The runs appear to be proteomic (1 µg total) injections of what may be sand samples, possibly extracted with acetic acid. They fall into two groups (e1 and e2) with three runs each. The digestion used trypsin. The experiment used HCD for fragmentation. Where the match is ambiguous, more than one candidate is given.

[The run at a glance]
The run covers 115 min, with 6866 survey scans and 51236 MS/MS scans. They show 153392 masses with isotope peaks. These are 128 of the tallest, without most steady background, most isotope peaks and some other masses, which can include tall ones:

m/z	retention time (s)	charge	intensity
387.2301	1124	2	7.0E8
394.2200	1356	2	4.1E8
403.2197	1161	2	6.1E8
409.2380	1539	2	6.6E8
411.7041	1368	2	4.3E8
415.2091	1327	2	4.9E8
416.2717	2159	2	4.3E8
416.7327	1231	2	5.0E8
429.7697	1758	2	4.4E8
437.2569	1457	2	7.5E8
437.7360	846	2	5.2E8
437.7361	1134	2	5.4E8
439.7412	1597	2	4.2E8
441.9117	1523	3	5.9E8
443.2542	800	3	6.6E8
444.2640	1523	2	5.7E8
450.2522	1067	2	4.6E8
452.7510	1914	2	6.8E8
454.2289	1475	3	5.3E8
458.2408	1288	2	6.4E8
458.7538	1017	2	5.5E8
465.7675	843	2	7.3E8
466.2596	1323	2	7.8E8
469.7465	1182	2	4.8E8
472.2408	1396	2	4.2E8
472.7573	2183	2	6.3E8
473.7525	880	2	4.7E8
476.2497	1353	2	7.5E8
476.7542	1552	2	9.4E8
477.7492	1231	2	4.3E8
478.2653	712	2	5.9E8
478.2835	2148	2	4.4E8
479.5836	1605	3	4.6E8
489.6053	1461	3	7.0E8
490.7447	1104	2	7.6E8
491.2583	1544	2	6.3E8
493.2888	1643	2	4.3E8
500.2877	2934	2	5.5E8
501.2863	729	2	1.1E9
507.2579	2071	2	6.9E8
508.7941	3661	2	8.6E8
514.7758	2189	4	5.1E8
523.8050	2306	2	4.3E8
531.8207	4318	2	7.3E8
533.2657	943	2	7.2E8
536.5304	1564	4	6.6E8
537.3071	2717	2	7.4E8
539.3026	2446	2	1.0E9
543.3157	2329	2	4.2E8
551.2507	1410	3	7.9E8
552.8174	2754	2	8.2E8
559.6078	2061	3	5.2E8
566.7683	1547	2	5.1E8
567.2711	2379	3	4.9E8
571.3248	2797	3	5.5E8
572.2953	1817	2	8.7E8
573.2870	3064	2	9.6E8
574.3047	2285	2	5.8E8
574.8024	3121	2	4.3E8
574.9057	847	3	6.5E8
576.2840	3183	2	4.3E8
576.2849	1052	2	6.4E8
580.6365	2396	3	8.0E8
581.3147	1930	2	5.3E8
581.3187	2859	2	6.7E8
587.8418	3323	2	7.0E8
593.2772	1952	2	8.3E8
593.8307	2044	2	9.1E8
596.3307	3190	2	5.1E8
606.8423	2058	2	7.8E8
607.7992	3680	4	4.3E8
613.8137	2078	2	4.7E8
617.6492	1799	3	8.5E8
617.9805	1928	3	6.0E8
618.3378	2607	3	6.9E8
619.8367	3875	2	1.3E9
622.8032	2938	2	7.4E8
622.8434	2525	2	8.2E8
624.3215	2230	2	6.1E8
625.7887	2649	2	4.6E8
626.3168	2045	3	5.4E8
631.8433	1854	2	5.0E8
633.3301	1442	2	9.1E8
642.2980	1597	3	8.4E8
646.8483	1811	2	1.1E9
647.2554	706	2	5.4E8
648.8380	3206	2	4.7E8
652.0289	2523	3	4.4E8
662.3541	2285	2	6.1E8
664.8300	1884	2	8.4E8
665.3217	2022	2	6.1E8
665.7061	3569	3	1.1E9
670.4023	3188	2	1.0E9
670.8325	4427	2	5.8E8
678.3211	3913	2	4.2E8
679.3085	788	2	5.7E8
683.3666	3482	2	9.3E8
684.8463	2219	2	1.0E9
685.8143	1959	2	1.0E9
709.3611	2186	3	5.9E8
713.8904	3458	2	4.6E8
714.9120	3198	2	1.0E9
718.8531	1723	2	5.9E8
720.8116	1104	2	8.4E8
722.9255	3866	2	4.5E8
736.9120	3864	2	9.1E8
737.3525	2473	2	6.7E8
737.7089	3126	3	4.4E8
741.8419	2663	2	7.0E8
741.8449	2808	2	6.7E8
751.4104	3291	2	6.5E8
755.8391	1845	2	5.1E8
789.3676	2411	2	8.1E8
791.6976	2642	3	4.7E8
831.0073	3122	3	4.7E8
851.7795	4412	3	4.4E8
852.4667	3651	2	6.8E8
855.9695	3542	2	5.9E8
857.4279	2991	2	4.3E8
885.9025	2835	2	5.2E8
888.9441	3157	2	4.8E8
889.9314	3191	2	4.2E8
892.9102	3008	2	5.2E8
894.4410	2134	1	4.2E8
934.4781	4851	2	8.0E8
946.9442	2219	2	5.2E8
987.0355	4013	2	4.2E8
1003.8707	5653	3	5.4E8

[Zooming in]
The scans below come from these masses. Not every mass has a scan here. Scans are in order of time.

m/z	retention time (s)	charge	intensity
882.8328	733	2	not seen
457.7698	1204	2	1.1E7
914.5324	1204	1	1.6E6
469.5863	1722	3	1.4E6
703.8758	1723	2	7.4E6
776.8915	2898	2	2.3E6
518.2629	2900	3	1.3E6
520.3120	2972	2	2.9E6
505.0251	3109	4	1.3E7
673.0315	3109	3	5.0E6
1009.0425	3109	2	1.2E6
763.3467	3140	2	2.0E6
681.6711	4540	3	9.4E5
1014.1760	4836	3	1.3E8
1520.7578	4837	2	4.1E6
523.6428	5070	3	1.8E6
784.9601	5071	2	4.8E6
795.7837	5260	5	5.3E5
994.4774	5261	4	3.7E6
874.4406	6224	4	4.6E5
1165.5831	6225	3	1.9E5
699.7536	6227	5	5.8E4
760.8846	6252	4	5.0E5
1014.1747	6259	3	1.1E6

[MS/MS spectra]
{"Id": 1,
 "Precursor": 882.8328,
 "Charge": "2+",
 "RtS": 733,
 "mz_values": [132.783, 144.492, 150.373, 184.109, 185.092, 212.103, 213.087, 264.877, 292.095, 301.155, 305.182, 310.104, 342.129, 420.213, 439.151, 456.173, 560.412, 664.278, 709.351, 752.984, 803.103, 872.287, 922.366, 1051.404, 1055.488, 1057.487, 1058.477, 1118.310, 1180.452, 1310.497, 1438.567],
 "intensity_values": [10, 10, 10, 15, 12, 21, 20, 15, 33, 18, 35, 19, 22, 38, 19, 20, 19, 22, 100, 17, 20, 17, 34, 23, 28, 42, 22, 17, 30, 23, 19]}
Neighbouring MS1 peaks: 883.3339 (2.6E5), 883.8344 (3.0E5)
Candidates:
1. NPDEEEEEEEDDGTK - high, 99%
Peak labels: y3 = 305.182, y4 = 420.213, y6 = 664.278, y8 = 922.366, y9 = 1051.404, y10 = 1180.452, b2 = 212.103, b4 = 456.173, b3-17 = 310.104, b4-17 = 439.151, a2 = 184.109, internal PDE = 342.129

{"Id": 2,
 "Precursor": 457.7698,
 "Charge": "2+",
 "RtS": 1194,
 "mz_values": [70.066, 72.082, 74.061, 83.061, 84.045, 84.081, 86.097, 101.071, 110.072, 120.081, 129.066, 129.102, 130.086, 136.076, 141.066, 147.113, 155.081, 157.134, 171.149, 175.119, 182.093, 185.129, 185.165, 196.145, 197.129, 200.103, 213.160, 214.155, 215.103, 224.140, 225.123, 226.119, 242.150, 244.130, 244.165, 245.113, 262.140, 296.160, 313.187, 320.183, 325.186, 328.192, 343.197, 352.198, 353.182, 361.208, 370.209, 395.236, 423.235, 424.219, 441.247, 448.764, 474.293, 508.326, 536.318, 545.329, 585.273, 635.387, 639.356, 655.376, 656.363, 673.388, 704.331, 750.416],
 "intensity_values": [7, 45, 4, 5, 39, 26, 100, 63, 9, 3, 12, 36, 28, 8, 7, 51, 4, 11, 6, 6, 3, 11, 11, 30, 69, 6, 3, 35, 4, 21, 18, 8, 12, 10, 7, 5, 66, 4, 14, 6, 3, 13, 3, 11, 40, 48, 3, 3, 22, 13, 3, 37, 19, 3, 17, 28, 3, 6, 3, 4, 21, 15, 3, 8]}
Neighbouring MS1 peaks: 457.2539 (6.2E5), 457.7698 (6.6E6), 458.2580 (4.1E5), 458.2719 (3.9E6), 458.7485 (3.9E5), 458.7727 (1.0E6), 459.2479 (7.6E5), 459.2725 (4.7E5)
Candidates:
1. QLQAIVDK - high, 99%
Peak labels: y1 = 147.113, y2 = 262.140, y3 = 361.208, y4 = 474.293, y5 = 545.329, y6 = 673.388, b2 = 242.150, b3 = 370.209, b4 = 441.247, y1-18 = 129.102, y1-17 = 130.086, y2-18 = 244.130, y2-17 = 245.113, y3-18 = 343.197, y6-18 = 655.376, y6-17 = 656.363, y6-18^2 = 328.192, b2-18 = 224.140, b2-17 = 225.123, b3-18 = 352.198, b3-17 = 353.182, b4-18 = 423.235, b4-17 = 424.219, b5-18 = 536.318, b6-18 = 635.387, b7-18 = 750.416, a1 = 101.071, a2 = 214.155, parent-18^2 = 448.764, internal AI-28 = 157.134, internal AI = 185.129, internal IV-28 = 185.165, internal QA = 200.103, internal IV = 213.160, internal VD = 215.103, internal LQA = 313.187, immonium V = 72.082, immonium Q-17 = 84.045, immonium K-17 = 84.081, immonium L/I = 86.097

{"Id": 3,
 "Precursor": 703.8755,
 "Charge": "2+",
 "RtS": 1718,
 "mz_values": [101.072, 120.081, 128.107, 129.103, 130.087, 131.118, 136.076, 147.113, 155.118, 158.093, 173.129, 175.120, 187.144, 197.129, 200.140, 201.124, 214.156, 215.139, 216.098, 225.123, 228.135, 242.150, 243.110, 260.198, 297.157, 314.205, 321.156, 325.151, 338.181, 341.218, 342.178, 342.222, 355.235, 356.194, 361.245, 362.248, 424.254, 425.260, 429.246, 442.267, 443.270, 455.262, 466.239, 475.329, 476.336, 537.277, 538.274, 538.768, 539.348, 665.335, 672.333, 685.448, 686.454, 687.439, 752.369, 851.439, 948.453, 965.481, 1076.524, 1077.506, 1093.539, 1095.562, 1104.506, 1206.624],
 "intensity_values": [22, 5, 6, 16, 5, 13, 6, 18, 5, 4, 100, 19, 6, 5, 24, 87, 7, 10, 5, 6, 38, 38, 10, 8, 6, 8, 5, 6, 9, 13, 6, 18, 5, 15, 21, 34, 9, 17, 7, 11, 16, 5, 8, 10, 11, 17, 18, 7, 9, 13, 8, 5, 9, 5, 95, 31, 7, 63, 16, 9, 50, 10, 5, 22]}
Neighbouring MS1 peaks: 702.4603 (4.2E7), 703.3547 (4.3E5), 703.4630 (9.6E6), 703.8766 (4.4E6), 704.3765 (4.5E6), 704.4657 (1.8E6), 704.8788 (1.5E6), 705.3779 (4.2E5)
Candidates:
1. TVIQNVSQAQYR - high, 99%
Peak labels: y1 = 175.120, y2 = 338.181, y3 = 466.239, y4 = 537.277, y5 = 665.335, y6 = 752.369, y7 = 851.439, y8 = 965.481, y9 = 1093.539, y10 = 1206.624, b2 = 201.124, b3 = 314.205, b4 = 442.267, y1-17 = 158.093, y2-17 = 321.156, y8-17 = 948.453, y9-17 = 1076.524, y9-18^2 = 538.274, b4-18 = 424.254, a2 = 173.129, internal IQ-28 = 214.156, internal SQ = 216.098, internal IQ = 242.150, internal QN = 243.110, internal VIQ = 341.218, internal QNV = 342.178, internal IQN = 356.194, internal VIQN = 455.262, immonium Q = 101.072, immonium Y = 136.076

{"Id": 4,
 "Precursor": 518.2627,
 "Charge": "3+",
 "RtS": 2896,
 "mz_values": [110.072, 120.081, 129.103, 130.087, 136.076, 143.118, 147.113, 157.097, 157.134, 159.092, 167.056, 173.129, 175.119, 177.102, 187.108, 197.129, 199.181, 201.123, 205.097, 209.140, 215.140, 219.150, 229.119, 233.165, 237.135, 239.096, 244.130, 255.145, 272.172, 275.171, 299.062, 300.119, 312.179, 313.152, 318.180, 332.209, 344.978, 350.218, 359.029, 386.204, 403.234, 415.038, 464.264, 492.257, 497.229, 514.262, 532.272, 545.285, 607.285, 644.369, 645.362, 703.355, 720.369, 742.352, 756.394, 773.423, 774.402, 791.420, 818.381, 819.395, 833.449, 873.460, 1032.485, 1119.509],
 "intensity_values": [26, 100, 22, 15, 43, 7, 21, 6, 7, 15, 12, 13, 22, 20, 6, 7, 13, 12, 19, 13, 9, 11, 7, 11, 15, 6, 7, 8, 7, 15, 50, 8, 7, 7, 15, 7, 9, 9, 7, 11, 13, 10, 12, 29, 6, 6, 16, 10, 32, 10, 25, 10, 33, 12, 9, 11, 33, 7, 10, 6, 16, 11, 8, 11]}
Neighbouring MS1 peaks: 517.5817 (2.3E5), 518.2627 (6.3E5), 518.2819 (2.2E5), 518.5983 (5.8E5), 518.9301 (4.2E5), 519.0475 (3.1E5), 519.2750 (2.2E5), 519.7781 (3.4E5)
Candidates:
1. MASTAAFVELEQGAK - high, 99%
Peak labels: y1 = 147.113, y3 = 275.171, y4 = 403.234, y5 = 532.272, y6 = 645.362, y7 = 774.402, y8 = 873.460, y1-18 = 129.103, y1-17 = 130.087, y2-17 = 201.123, y4-17 = 386.204, y5-18 = 514.262, y7-18 = 756.394, internal TAA = 244.130, internal AFV = 318.180, immonium F = 120.081
Likely co-fragmented peptide: HVINYDLPSDVDEYVHR/4 at m/z 518.50, with y1 = 175.119, b2 = 237.135, y2 = 312.179, b3 = 350.218, b4 = 464.264, y5 = 703.355, b6 = 742.352, y6 = 818.381, y9 = 1119.509

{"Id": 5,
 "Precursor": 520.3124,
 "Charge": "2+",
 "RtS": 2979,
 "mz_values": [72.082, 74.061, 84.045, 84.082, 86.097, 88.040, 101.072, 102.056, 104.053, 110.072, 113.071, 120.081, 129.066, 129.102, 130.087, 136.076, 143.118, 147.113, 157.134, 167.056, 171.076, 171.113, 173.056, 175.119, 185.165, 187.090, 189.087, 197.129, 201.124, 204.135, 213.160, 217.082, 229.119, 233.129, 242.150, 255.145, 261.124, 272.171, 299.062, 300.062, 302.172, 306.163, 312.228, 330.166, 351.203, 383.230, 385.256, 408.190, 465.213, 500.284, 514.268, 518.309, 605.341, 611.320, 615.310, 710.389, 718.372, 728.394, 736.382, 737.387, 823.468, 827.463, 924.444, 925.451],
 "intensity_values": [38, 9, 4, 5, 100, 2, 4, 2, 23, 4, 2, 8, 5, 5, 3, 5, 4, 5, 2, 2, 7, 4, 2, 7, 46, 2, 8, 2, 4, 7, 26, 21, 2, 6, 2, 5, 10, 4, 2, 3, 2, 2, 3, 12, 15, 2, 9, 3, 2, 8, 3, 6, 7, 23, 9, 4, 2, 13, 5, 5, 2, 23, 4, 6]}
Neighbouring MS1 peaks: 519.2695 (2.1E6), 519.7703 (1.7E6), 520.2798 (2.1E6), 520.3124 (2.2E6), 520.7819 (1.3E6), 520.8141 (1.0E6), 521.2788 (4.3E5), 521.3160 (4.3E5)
Candidates:
1. VIVLDDLPR - high, 99%
Peak labels: y1 = 175.119, y2 = 272.171, y3 = 385.256, y4 = 500.284, y5 = 615.310, y6 = 728.394, y7 = 827.463, b2 = 213.160, b3 = 312.228, y2-17 = 255.145, y6-18 = 710.389, a2 = 185.165, internal LD-28 = 201.124, internal LD = 229.119, immonium V = 72.082, immonium L/I = 86.097, immonium D = 88.040
Likely co-fragmented peptide: TDLVPYFGK/2 at m/z 520.28, with y1 = 147.113, y2 = 204.135, b2 = 217.082, b3 = 330.166, y3 = 351.203, y4 = 514.268, y5 = 611.320, y7 = 823.468

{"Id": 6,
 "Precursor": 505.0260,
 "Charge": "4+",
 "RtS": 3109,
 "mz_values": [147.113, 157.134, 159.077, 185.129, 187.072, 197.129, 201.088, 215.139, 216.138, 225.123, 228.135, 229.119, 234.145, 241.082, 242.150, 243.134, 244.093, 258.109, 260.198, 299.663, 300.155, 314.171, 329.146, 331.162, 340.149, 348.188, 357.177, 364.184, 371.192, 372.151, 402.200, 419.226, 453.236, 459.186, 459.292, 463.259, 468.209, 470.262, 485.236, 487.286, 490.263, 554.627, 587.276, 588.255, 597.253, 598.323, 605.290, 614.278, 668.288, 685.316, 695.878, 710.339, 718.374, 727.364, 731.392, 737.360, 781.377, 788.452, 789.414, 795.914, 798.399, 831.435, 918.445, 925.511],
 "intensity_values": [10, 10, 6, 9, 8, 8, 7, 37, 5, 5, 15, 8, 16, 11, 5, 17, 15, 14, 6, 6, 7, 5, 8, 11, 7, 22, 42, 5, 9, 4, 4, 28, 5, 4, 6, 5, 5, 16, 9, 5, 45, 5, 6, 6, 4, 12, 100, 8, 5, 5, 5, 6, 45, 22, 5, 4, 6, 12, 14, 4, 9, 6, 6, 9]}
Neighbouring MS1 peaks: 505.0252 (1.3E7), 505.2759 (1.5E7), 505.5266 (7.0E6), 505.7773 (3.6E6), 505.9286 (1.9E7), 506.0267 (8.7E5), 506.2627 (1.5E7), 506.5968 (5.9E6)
Candidates:
1. LELAEAHNTIHSLEAQLK - high, 99%
Peak labels: y1 = 147.113, y2 = 260.198, y4 = 459.292, y7 = 788.452, y8 = 925.511, y8^2 = 463.259, y12^2 = 695.878, y13^2 = 731.392, y14^2 = 795.914, y15^2 = 831.435, y15^3 = 554.627, b2 = 243.134, b2-18 = 225.123, a2 = 215.139
Likely co-fragmented peptide: INELQEALDAANSK/3 at m/z 505.93, with b2 = 228.135, y2 = 234.145, y3 = 348.188, b3 = 357.177, y4 = 419.226, b4 = 470.262, y5 = 490.263, b5 = 598.323, y6 = 605.290, y7 = 718.374, b6 = 727.364, y8 = 789.414, b7 = 798.399

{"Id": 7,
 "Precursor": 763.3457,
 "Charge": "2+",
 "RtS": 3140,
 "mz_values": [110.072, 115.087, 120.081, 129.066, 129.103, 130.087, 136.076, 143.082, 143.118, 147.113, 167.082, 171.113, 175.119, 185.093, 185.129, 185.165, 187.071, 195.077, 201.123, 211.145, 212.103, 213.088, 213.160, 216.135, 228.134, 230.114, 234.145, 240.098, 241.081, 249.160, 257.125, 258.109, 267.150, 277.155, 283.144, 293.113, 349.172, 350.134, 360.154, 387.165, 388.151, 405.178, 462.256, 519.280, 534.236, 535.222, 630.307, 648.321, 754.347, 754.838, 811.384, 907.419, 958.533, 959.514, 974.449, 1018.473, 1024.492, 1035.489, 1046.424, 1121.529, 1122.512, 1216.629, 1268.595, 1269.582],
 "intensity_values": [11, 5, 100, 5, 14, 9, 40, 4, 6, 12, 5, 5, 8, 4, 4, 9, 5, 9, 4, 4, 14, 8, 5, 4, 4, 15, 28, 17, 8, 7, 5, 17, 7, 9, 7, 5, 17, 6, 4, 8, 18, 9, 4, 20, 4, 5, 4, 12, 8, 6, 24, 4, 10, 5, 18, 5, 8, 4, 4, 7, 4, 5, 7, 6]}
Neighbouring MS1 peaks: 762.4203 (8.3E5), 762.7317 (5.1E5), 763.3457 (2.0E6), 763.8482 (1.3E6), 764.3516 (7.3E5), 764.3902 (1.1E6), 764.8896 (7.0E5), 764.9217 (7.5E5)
Candidates:
1. QEFFYYEGIDSK - high, 99%
Peak labels: y1 = 147.113, y2 = 234.145, y3 = 349.172, y4 = 462.256, y5 = 519.280, y6 = 648.321, y7 = 811.384, y8 = 974.449, y10 = 1268.595, b2 = 258.109, b3 = 405.178, y1-18 = 129.103, y1-17 = 130.087, y2-18 = 216.135, y6-18 = 630.307, b2-18 = 240.098, b2-17 = 241.081, b3-18 = 387.165, b3-17 = 388.151, b4-18 = 534.236, b4-17 = 535.222, b8-18 = 1046.424, a2 = 230.114, parent-18^2 = 754.347, parent-17^2 = 754.838, internal GI-28 = 143.118, internal GI = 171.113, internal EG = 187.071, internal YE = 293.113, internal YEG = 350.134, immonium F = 120.081, immonium Y = 136.076

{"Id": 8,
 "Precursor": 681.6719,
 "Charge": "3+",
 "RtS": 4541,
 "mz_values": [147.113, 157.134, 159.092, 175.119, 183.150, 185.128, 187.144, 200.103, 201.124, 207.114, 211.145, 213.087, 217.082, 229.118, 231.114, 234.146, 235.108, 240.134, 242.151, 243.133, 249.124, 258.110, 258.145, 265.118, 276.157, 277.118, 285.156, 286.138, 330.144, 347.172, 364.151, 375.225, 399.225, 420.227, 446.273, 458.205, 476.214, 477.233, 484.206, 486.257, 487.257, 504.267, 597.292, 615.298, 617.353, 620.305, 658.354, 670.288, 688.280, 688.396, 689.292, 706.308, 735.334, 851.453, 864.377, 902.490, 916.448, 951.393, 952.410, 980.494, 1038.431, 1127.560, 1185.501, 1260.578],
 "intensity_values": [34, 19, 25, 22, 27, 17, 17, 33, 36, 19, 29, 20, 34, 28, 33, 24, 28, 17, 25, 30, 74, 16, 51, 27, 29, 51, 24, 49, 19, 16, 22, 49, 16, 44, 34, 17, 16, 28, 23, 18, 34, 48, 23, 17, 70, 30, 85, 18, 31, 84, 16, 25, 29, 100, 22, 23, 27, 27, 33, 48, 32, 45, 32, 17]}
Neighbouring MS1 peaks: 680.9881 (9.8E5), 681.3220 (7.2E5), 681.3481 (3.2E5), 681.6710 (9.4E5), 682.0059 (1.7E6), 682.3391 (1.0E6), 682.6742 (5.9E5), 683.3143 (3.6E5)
Candidates:
1. EFAQETPLFEYALEVEK - high, 99%
Peak labels: y1 = 147.113, y2 = 276.157, y3 = 375.225, y4 = 504.267, y5 = 617.353, y6 = 688.396, y7 = 851.453, y8 = 980.494, y9 = 1127.560, b2 = 277.118, b4 = 476.214, b6 = 706.308, b8 = 916.448, y2-18 = 258.145, y4-18 = 486.257, b3-18 = 330.144, b4-18 = 458.205, a2 = 249.124, internal FAQ = 347.172, internal EYA = 364.151, internal EYAL = 477.233, internal PLFE = 487.257

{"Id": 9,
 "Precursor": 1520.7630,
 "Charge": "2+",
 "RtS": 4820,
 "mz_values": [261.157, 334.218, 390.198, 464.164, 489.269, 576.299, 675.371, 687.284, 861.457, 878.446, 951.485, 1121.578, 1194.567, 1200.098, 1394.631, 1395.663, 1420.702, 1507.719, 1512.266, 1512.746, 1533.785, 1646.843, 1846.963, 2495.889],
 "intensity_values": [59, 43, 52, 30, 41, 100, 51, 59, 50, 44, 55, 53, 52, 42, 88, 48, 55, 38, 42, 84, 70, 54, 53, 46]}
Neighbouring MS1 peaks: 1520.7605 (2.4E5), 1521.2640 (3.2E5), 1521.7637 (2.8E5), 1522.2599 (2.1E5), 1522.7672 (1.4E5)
Candidates:
1. GNILNQHTLENWLLAEQDFEVSVENK - fairly high, 90%
Peak labels: y2 = 261.157, y3 = 390.198, y4 = 489.269, y5 = 576.299, y6 = 675.371, y8 = 951.485, y10 = 1194.567, y12 = 1394.631, y13 = 1507.719, b8 = 878.446, b12 = 1420.702, b13 = 1533.785, b14 = 1646.843, b16 = 1846.963, parent-17^2 = 1512.266

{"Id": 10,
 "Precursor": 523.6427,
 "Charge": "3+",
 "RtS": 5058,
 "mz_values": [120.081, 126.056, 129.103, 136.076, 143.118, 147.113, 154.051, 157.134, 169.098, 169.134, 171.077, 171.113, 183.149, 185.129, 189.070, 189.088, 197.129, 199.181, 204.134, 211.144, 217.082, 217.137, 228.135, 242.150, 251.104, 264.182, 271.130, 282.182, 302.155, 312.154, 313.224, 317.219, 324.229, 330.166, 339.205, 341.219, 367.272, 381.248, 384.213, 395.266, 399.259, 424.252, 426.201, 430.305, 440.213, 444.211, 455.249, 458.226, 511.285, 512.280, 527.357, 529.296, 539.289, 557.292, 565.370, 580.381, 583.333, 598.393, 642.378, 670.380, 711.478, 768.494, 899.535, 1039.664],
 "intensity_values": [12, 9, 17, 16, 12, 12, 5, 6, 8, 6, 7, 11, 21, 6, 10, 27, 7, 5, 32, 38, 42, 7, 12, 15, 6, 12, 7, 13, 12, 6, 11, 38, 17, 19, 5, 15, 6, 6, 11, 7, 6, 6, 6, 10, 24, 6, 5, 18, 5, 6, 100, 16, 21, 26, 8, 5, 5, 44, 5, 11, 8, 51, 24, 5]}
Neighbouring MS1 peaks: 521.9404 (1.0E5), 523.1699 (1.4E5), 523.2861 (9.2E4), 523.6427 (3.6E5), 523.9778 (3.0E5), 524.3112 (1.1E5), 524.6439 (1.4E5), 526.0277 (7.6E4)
Candidates:
1. SELAGVIMGLAPLIGK - high, 99%
Peak labels: y1 = 147.113, y2 = 204.134, y3 = 317.219, y4 = 430.305, y5 = 527.357, y5^2 = 264.182, y6 = 598.393, y7 = 711.478, y8 = 768.494, y9 = 899.535, b2 = 217.082, b3 = 330.166, b5 = 458.226, b6 = 557.292, b7 = 670.380, y1-18 = 129.103, b3-18 = 312.154, b5-18 = 440.213, b6-18 = 539.289, a2 = 189.088, a6 = 529.296, internal GL-28 = 143.118, internal LA-28 = 157.134, internal AP = 169.098, internal GL = 171.113, internal PL-28 = 183.149, internal LA = 185.129, internal MG = 189.070, internal PL = 211.144, internal AGV = 228.135, internal LAG = 242.150, internal LAP = 282.182, internal IMG = 302.155, internal PLI = 324.229, internal GLAP = 339.205, internal LAGV = 341.219, internal PLIG = 381.248, internal LAPL = 395.266

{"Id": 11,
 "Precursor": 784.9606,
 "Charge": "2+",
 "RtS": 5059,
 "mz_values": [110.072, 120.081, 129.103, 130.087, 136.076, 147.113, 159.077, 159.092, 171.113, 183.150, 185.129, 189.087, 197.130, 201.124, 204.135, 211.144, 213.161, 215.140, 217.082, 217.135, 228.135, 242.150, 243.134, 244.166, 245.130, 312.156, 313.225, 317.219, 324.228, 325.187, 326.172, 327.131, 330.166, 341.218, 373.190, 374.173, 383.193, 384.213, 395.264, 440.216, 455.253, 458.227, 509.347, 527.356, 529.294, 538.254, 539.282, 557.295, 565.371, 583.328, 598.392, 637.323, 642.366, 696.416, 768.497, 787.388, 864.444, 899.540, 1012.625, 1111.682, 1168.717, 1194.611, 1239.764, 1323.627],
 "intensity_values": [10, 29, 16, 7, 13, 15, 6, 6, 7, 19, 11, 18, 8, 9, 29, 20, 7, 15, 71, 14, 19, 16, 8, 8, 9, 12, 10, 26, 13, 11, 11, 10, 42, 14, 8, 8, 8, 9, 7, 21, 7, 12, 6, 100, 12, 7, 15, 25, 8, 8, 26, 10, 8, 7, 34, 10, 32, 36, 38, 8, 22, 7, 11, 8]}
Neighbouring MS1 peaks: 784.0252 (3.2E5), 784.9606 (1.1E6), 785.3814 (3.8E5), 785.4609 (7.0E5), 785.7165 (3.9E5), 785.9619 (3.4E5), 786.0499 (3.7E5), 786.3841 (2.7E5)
Same neutral mass as scan 10, in a different charge state and at about the same time. Shared peaks include scan 10's b6, y1, y2, y3, y5, y6, y8 and y9.
Candidates:
1. SELAGVIMGLAPLIGK - high, 99%
Peak labels: y1 = 147.113, y2 = 204.135, y3 = 317.219, y5 = 527.356, y6 = 598.392, y8 = 768.497, y9 = 899.540, y10 = 1012.625, y12 = 1168.717, b2 = 217.082, b3 = 330.166, b5 = 458.227, b6 = 557.295, y1-18 = 129.103, y1-17 = 130.087, b3-18 = 312.156, b4-18 = 383.193, b5-18 = 440.216, b6-18 = 539.282, a2 = 189.087, internal GL = 171.113, internal PL-28 = 183.150, internal LA = 185.129, internal PL = 211.144, internal VI = 213.161, internal EL-28 = 215.140, internal AGV = 228.135, internal LAG = 242.150, internal EL = 243.134, internal IM = 245.130, internal PLI = 324.228, internal LAGV = 341.218, internal MGLA = 373.190, internal LAPL = 395.264

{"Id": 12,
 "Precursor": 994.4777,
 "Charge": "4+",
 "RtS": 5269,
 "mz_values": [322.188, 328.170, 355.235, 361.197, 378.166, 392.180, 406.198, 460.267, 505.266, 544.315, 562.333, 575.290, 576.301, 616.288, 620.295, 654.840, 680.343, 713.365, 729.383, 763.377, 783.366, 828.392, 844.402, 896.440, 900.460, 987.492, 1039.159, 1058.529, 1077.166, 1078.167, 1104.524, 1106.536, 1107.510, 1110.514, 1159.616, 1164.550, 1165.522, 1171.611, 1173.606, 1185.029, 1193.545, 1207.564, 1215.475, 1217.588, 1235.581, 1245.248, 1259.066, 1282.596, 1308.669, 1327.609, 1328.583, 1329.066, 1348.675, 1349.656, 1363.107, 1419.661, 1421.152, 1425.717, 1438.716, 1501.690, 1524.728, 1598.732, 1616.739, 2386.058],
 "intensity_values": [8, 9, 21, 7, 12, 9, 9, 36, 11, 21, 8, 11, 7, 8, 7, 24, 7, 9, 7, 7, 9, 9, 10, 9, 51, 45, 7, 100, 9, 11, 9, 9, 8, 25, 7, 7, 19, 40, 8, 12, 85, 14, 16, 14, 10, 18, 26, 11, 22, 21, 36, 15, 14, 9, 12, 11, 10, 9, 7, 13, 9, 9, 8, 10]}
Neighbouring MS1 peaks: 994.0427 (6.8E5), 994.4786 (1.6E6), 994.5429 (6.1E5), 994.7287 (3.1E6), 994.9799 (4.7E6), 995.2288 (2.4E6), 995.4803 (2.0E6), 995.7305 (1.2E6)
Candidates:
1. LQLEYVDLYLAHMPAAFNDDMSEHIASPVEDVWR - high, 99%
Peak labels: y2 = 361.197, y3 = 460.267, y4 = 575.290, y7 = 900.460, y8 = 987.492, y9 = 1058.529, y10 = 1171.611, y11 = 1308.669, y11^2 = 654.840, y13 = 1524.728, y14^2 = 828.392, y21 = 2386.058, y21^2 = 1193.545, y22^2 = 1259.066, y23^2 = 1327.609, y24^2 = 1363.107, y25^2 = 1419.661, y28^3 = 1077.166, y30^3 = 1164.550, y31^3 = 1207.564, y32^3 = 1245.248, b3 = 355.235, y21-17^2 = 1185.029, b6-17 = 729.383, b7-17 = 844.402, internal LAH = 322.188, internal YVD = 378.166, internal EYV = 392.180, internal LEY = 406.198, internal LEYV = 505.266

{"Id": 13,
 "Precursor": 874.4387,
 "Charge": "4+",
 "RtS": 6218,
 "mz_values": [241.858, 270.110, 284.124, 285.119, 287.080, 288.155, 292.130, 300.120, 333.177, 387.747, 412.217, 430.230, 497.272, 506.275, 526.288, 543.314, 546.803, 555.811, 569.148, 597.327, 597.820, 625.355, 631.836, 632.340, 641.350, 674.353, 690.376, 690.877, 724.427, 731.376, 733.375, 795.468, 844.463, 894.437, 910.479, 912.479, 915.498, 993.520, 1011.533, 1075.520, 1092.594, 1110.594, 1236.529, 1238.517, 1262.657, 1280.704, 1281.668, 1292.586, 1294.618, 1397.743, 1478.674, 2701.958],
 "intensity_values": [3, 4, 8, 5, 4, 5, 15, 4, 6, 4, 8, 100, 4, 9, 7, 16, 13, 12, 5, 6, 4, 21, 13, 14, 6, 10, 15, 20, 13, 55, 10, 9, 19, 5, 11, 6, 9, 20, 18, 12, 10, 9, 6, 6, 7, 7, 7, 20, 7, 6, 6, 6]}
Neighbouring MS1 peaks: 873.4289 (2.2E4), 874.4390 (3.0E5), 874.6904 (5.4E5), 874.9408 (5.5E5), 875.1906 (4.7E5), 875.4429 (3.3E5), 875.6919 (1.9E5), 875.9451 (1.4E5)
Candidates:
1. VPDSLIVADTVTSVYQISQSVGC[Carbamidomethyl]C[Carbamidomethyl]AIGMIPDAK - high, 99%
Peak labels: y3 = 333.177, y4 = 430.230, y5 = 543.314, y6 = 674.353, y7 = 731.376, y8 = 844.463, y9 = 915.498, y10 = 1075.520, y12 = 1292.586, y14 = 1478.674, b6 = 625.355, b7 = 724.427, b8 = 795.468, b9 = 910.479, b10 = 1011.533, b11 = 1110.594, b14 = 1397.743, y4-18 = 412.217, y5-17 = 526.288, b10-18 = 993.520, b11-18 = 1092.594, internal PDA = 284.124, internal VTS = 288.155, internal YQ = 292.130, internal PDS = 300.120

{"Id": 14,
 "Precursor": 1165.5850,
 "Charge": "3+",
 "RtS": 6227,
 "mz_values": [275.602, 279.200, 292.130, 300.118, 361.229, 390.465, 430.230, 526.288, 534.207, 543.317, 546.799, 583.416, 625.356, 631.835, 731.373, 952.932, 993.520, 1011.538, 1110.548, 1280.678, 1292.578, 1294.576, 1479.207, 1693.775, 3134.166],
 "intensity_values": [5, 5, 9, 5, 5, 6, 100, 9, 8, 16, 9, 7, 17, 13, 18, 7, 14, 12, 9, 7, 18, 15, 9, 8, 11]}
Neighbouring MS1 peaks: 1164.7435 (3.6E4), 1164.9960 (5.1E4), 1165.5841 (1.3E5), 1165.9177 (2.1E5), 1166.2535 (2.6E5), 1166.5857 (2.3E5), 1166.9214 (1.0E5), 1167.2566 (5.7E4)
The same neutral mass as scan 13, in a different charge state and at about the same time. Shared peaks include scan 13's b6, b10, y4, y5, y7 and y12.
Candidates:
1. VPDSLIVADTVTSVYQISQSVGC[Carbamidomethyl]C[Carbamidomethyl]AIGMIPDAK - low, 60%
Peak labels: y4 = 430.230, y5 = 543.317, y7 = 731.373, y12 = 1292.578, y16 = 1693.775, b6 = 625.356, b10 = 1011.538, y5-17 = 526.288, b10-18 = 993.520, b13-18 = 1280.678, internal YQ = 292.130, internal PDS = 300.118

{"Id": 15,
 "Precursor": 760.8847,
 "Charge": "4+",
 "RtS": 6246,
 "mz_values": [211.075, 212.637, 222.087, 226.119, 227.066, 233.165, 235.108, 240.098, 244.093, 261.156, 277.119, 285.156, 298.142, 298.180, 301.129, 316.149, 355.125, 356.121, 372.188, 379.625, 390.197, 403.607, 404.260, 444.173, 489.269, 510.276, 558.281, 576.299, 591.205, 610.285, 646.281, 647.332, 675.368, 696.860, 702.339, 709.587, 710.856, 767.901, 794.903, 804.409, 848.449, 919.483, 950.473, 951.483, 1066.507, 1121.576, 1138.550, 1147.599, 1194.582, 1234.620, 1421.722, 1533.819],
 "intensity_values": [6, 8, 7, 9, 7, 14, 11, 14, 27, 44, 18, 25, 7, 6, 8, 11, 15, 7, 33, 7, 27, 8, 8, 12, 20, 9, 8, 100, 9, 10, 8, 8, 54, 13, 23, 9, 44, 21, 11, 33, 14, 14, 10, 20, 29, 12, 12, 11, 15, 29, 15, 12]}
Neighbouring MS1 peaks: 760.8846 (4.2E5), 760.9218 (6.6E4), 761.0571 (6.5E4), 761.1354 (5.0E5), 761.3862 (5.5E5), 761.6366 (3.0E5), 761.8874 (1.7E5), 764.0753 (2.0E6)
Same neutral mass as scan 9, at another charge, but 24 min later. Shared peaks include scan 9's y2, y3, y4, y5, y6, y8 and y10.
Candidates:
1. GNILNQHTLENWLLAEQDFEVSVENK - fairly high, 90%
Peak labels: y2 = 261.156, y3 = 390.197, y4 = 489.269, y5 = 576.299, y6 = 675.368, y7 = 804.409, y8 = 951.483, y9 = 1066.507, y10 = 1194.582, b3 = 285.156, b11 = 1234.620, b12^2 = 710.856, y3-18 = 372.188, y5-18 = 558.281, b12-17^2 = 702.339, internal EN = 244.093, internal FE = 277.119, internal EVS-18 = 298.142, internal NW = 301.129, internal EVS = 316.149, internal AEQD = 444.173

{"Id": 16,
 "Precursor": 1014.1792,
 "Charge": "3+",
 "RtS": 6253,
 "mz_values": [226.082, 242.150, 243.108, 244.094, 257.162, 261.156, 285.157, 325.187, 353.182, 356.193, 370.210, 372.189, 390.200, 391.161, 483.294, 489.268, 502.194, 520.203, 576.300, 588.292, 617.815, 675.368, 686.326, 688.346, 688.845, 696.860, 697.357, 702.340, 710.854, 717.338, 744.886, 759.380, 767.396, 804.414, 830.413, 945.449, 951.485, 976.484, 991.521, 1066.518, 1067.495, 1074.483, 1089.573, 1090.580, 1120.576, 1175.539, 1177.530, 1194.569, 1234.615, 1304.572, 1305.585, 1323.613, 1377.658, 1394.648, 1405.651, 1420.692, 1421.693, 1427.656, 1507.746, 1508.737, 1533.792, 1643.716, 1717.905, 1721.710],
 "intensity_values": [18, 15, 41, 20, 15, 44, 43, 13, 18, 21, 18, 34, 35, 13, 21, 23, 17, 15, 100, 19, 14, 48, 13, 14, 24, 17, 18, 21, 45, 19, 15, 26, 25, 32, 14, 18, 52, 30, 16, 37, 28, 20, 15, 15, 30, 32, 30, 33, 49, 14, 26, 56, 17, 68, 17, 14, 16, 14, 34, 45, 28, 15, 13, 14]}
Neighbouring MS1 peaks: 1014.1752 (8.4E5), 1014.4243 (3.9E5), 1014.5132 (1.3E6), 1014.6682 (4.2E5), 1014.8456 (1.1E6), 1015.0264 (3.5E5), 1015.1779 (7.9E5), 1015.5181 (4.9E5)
Same neutral mass as scan 9, at another charge, but 24 min later. Recurring here: that scan's y3, y4, y5, y6, y8, y10, y12 and y13.
Candidates:
1. GNILNQHTLENWLLAEQDFEVSVENK - high, 99%
Peak labels: y2 = 261.156, y3 = 390.200, y4 = 489.268, y5 = 576.300, y6 = 675.368, y7 = 804.414, y8 = 951.485, y9 = 1066.518, y10 = 1194.569, y11 = 1323.613, y12 = 1394.648, y13 = 1507.746, b3 = 285.157, b10 = 1120.576, b11 = 1234.615, b11^2 = 617.815, b12 = 1420.692, b12^2 = 710.854, b13 = 1533.792, b13^2 = 767.396, b15 = 1717.905, y3-18 = 372.189, y10-17 = 1177.530, y11-18 = 1305.585, b12-17^2 = 702.340, a3 = 257.162, internal EN-18 = 226.082, internal NQ = 243.108, internal EN = 244.094, internal LNQ = 356.193, internal QDF = 391.161, internal EQDF = 520.203, b12 iso1 = 1421.693, y13 iso1 = 1508.737

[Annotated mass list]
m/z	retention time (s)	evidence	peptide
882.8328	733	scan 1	NPDEEEEEEEDDGTK
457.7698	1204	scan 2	QLQAIVDK
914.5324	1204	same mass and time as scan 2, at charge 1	QLQAIVDK
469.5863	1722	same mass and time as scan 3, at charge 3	TVIQNVSQAQYR
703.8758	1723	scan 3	TVIQNVSQAQYR
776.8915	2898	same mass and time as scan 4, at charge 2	MASTAAFVELEQGAK
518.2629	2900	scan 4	MASTAAFVELEQGAK
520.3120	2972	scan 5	VIVLDDLPR
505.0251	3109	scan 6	LELAEAHNTIHSLEAQLK
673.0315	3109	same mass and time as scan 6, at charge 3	LELAEAHNTIHSLEAQLK
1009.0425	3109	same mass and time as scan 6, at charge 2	LELAEAHNTIHSLEAQLK
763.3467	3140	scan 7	QEFFYYEGIDSK
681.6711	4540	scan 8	EFAQETPLFEYALEVEK
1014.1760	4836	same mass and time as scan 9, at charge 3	GNILNQHTLENWLLAEQDFEVSVENK
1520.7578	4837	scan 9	GNILNQHTLENWLLAEQDFEVSVENK
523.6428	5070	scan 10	SELAGVIMGLAPLIGK
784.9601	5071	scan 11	SELAGVIMGLAPLIGK
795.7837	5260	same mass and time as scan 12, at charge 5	LQLEYVDLYLAHMPAAFNDDMSEHIASPVEDVWR
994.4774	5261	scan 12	LQLEYVDLYLAHMPAAFNDDMSEHIASPVEDVWR
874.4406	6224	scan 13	VPDSLIVADTVTSVYQISQSVGC[Carbamidomethyl]C[Carbamidomethyl]AIGMIPDAK
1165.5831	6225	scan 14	VPDSLIVADTVTSVYQISQSVGC[Carbamidomethyl]C[Carbamidomethyl]AIGMIPDAK (uncertain)
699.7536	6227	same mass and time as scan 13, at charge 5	VPDSLIVADTVTSVYQISQSVGC[Carbamidomethyl]C[Carbamidomethyl]AIGMIPDAK
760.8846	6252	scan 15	GNILNQHTLENWLLAEQDFEVSVENK
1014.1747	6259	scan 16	GNILNQHTLENWLLAEQDFEVSVENK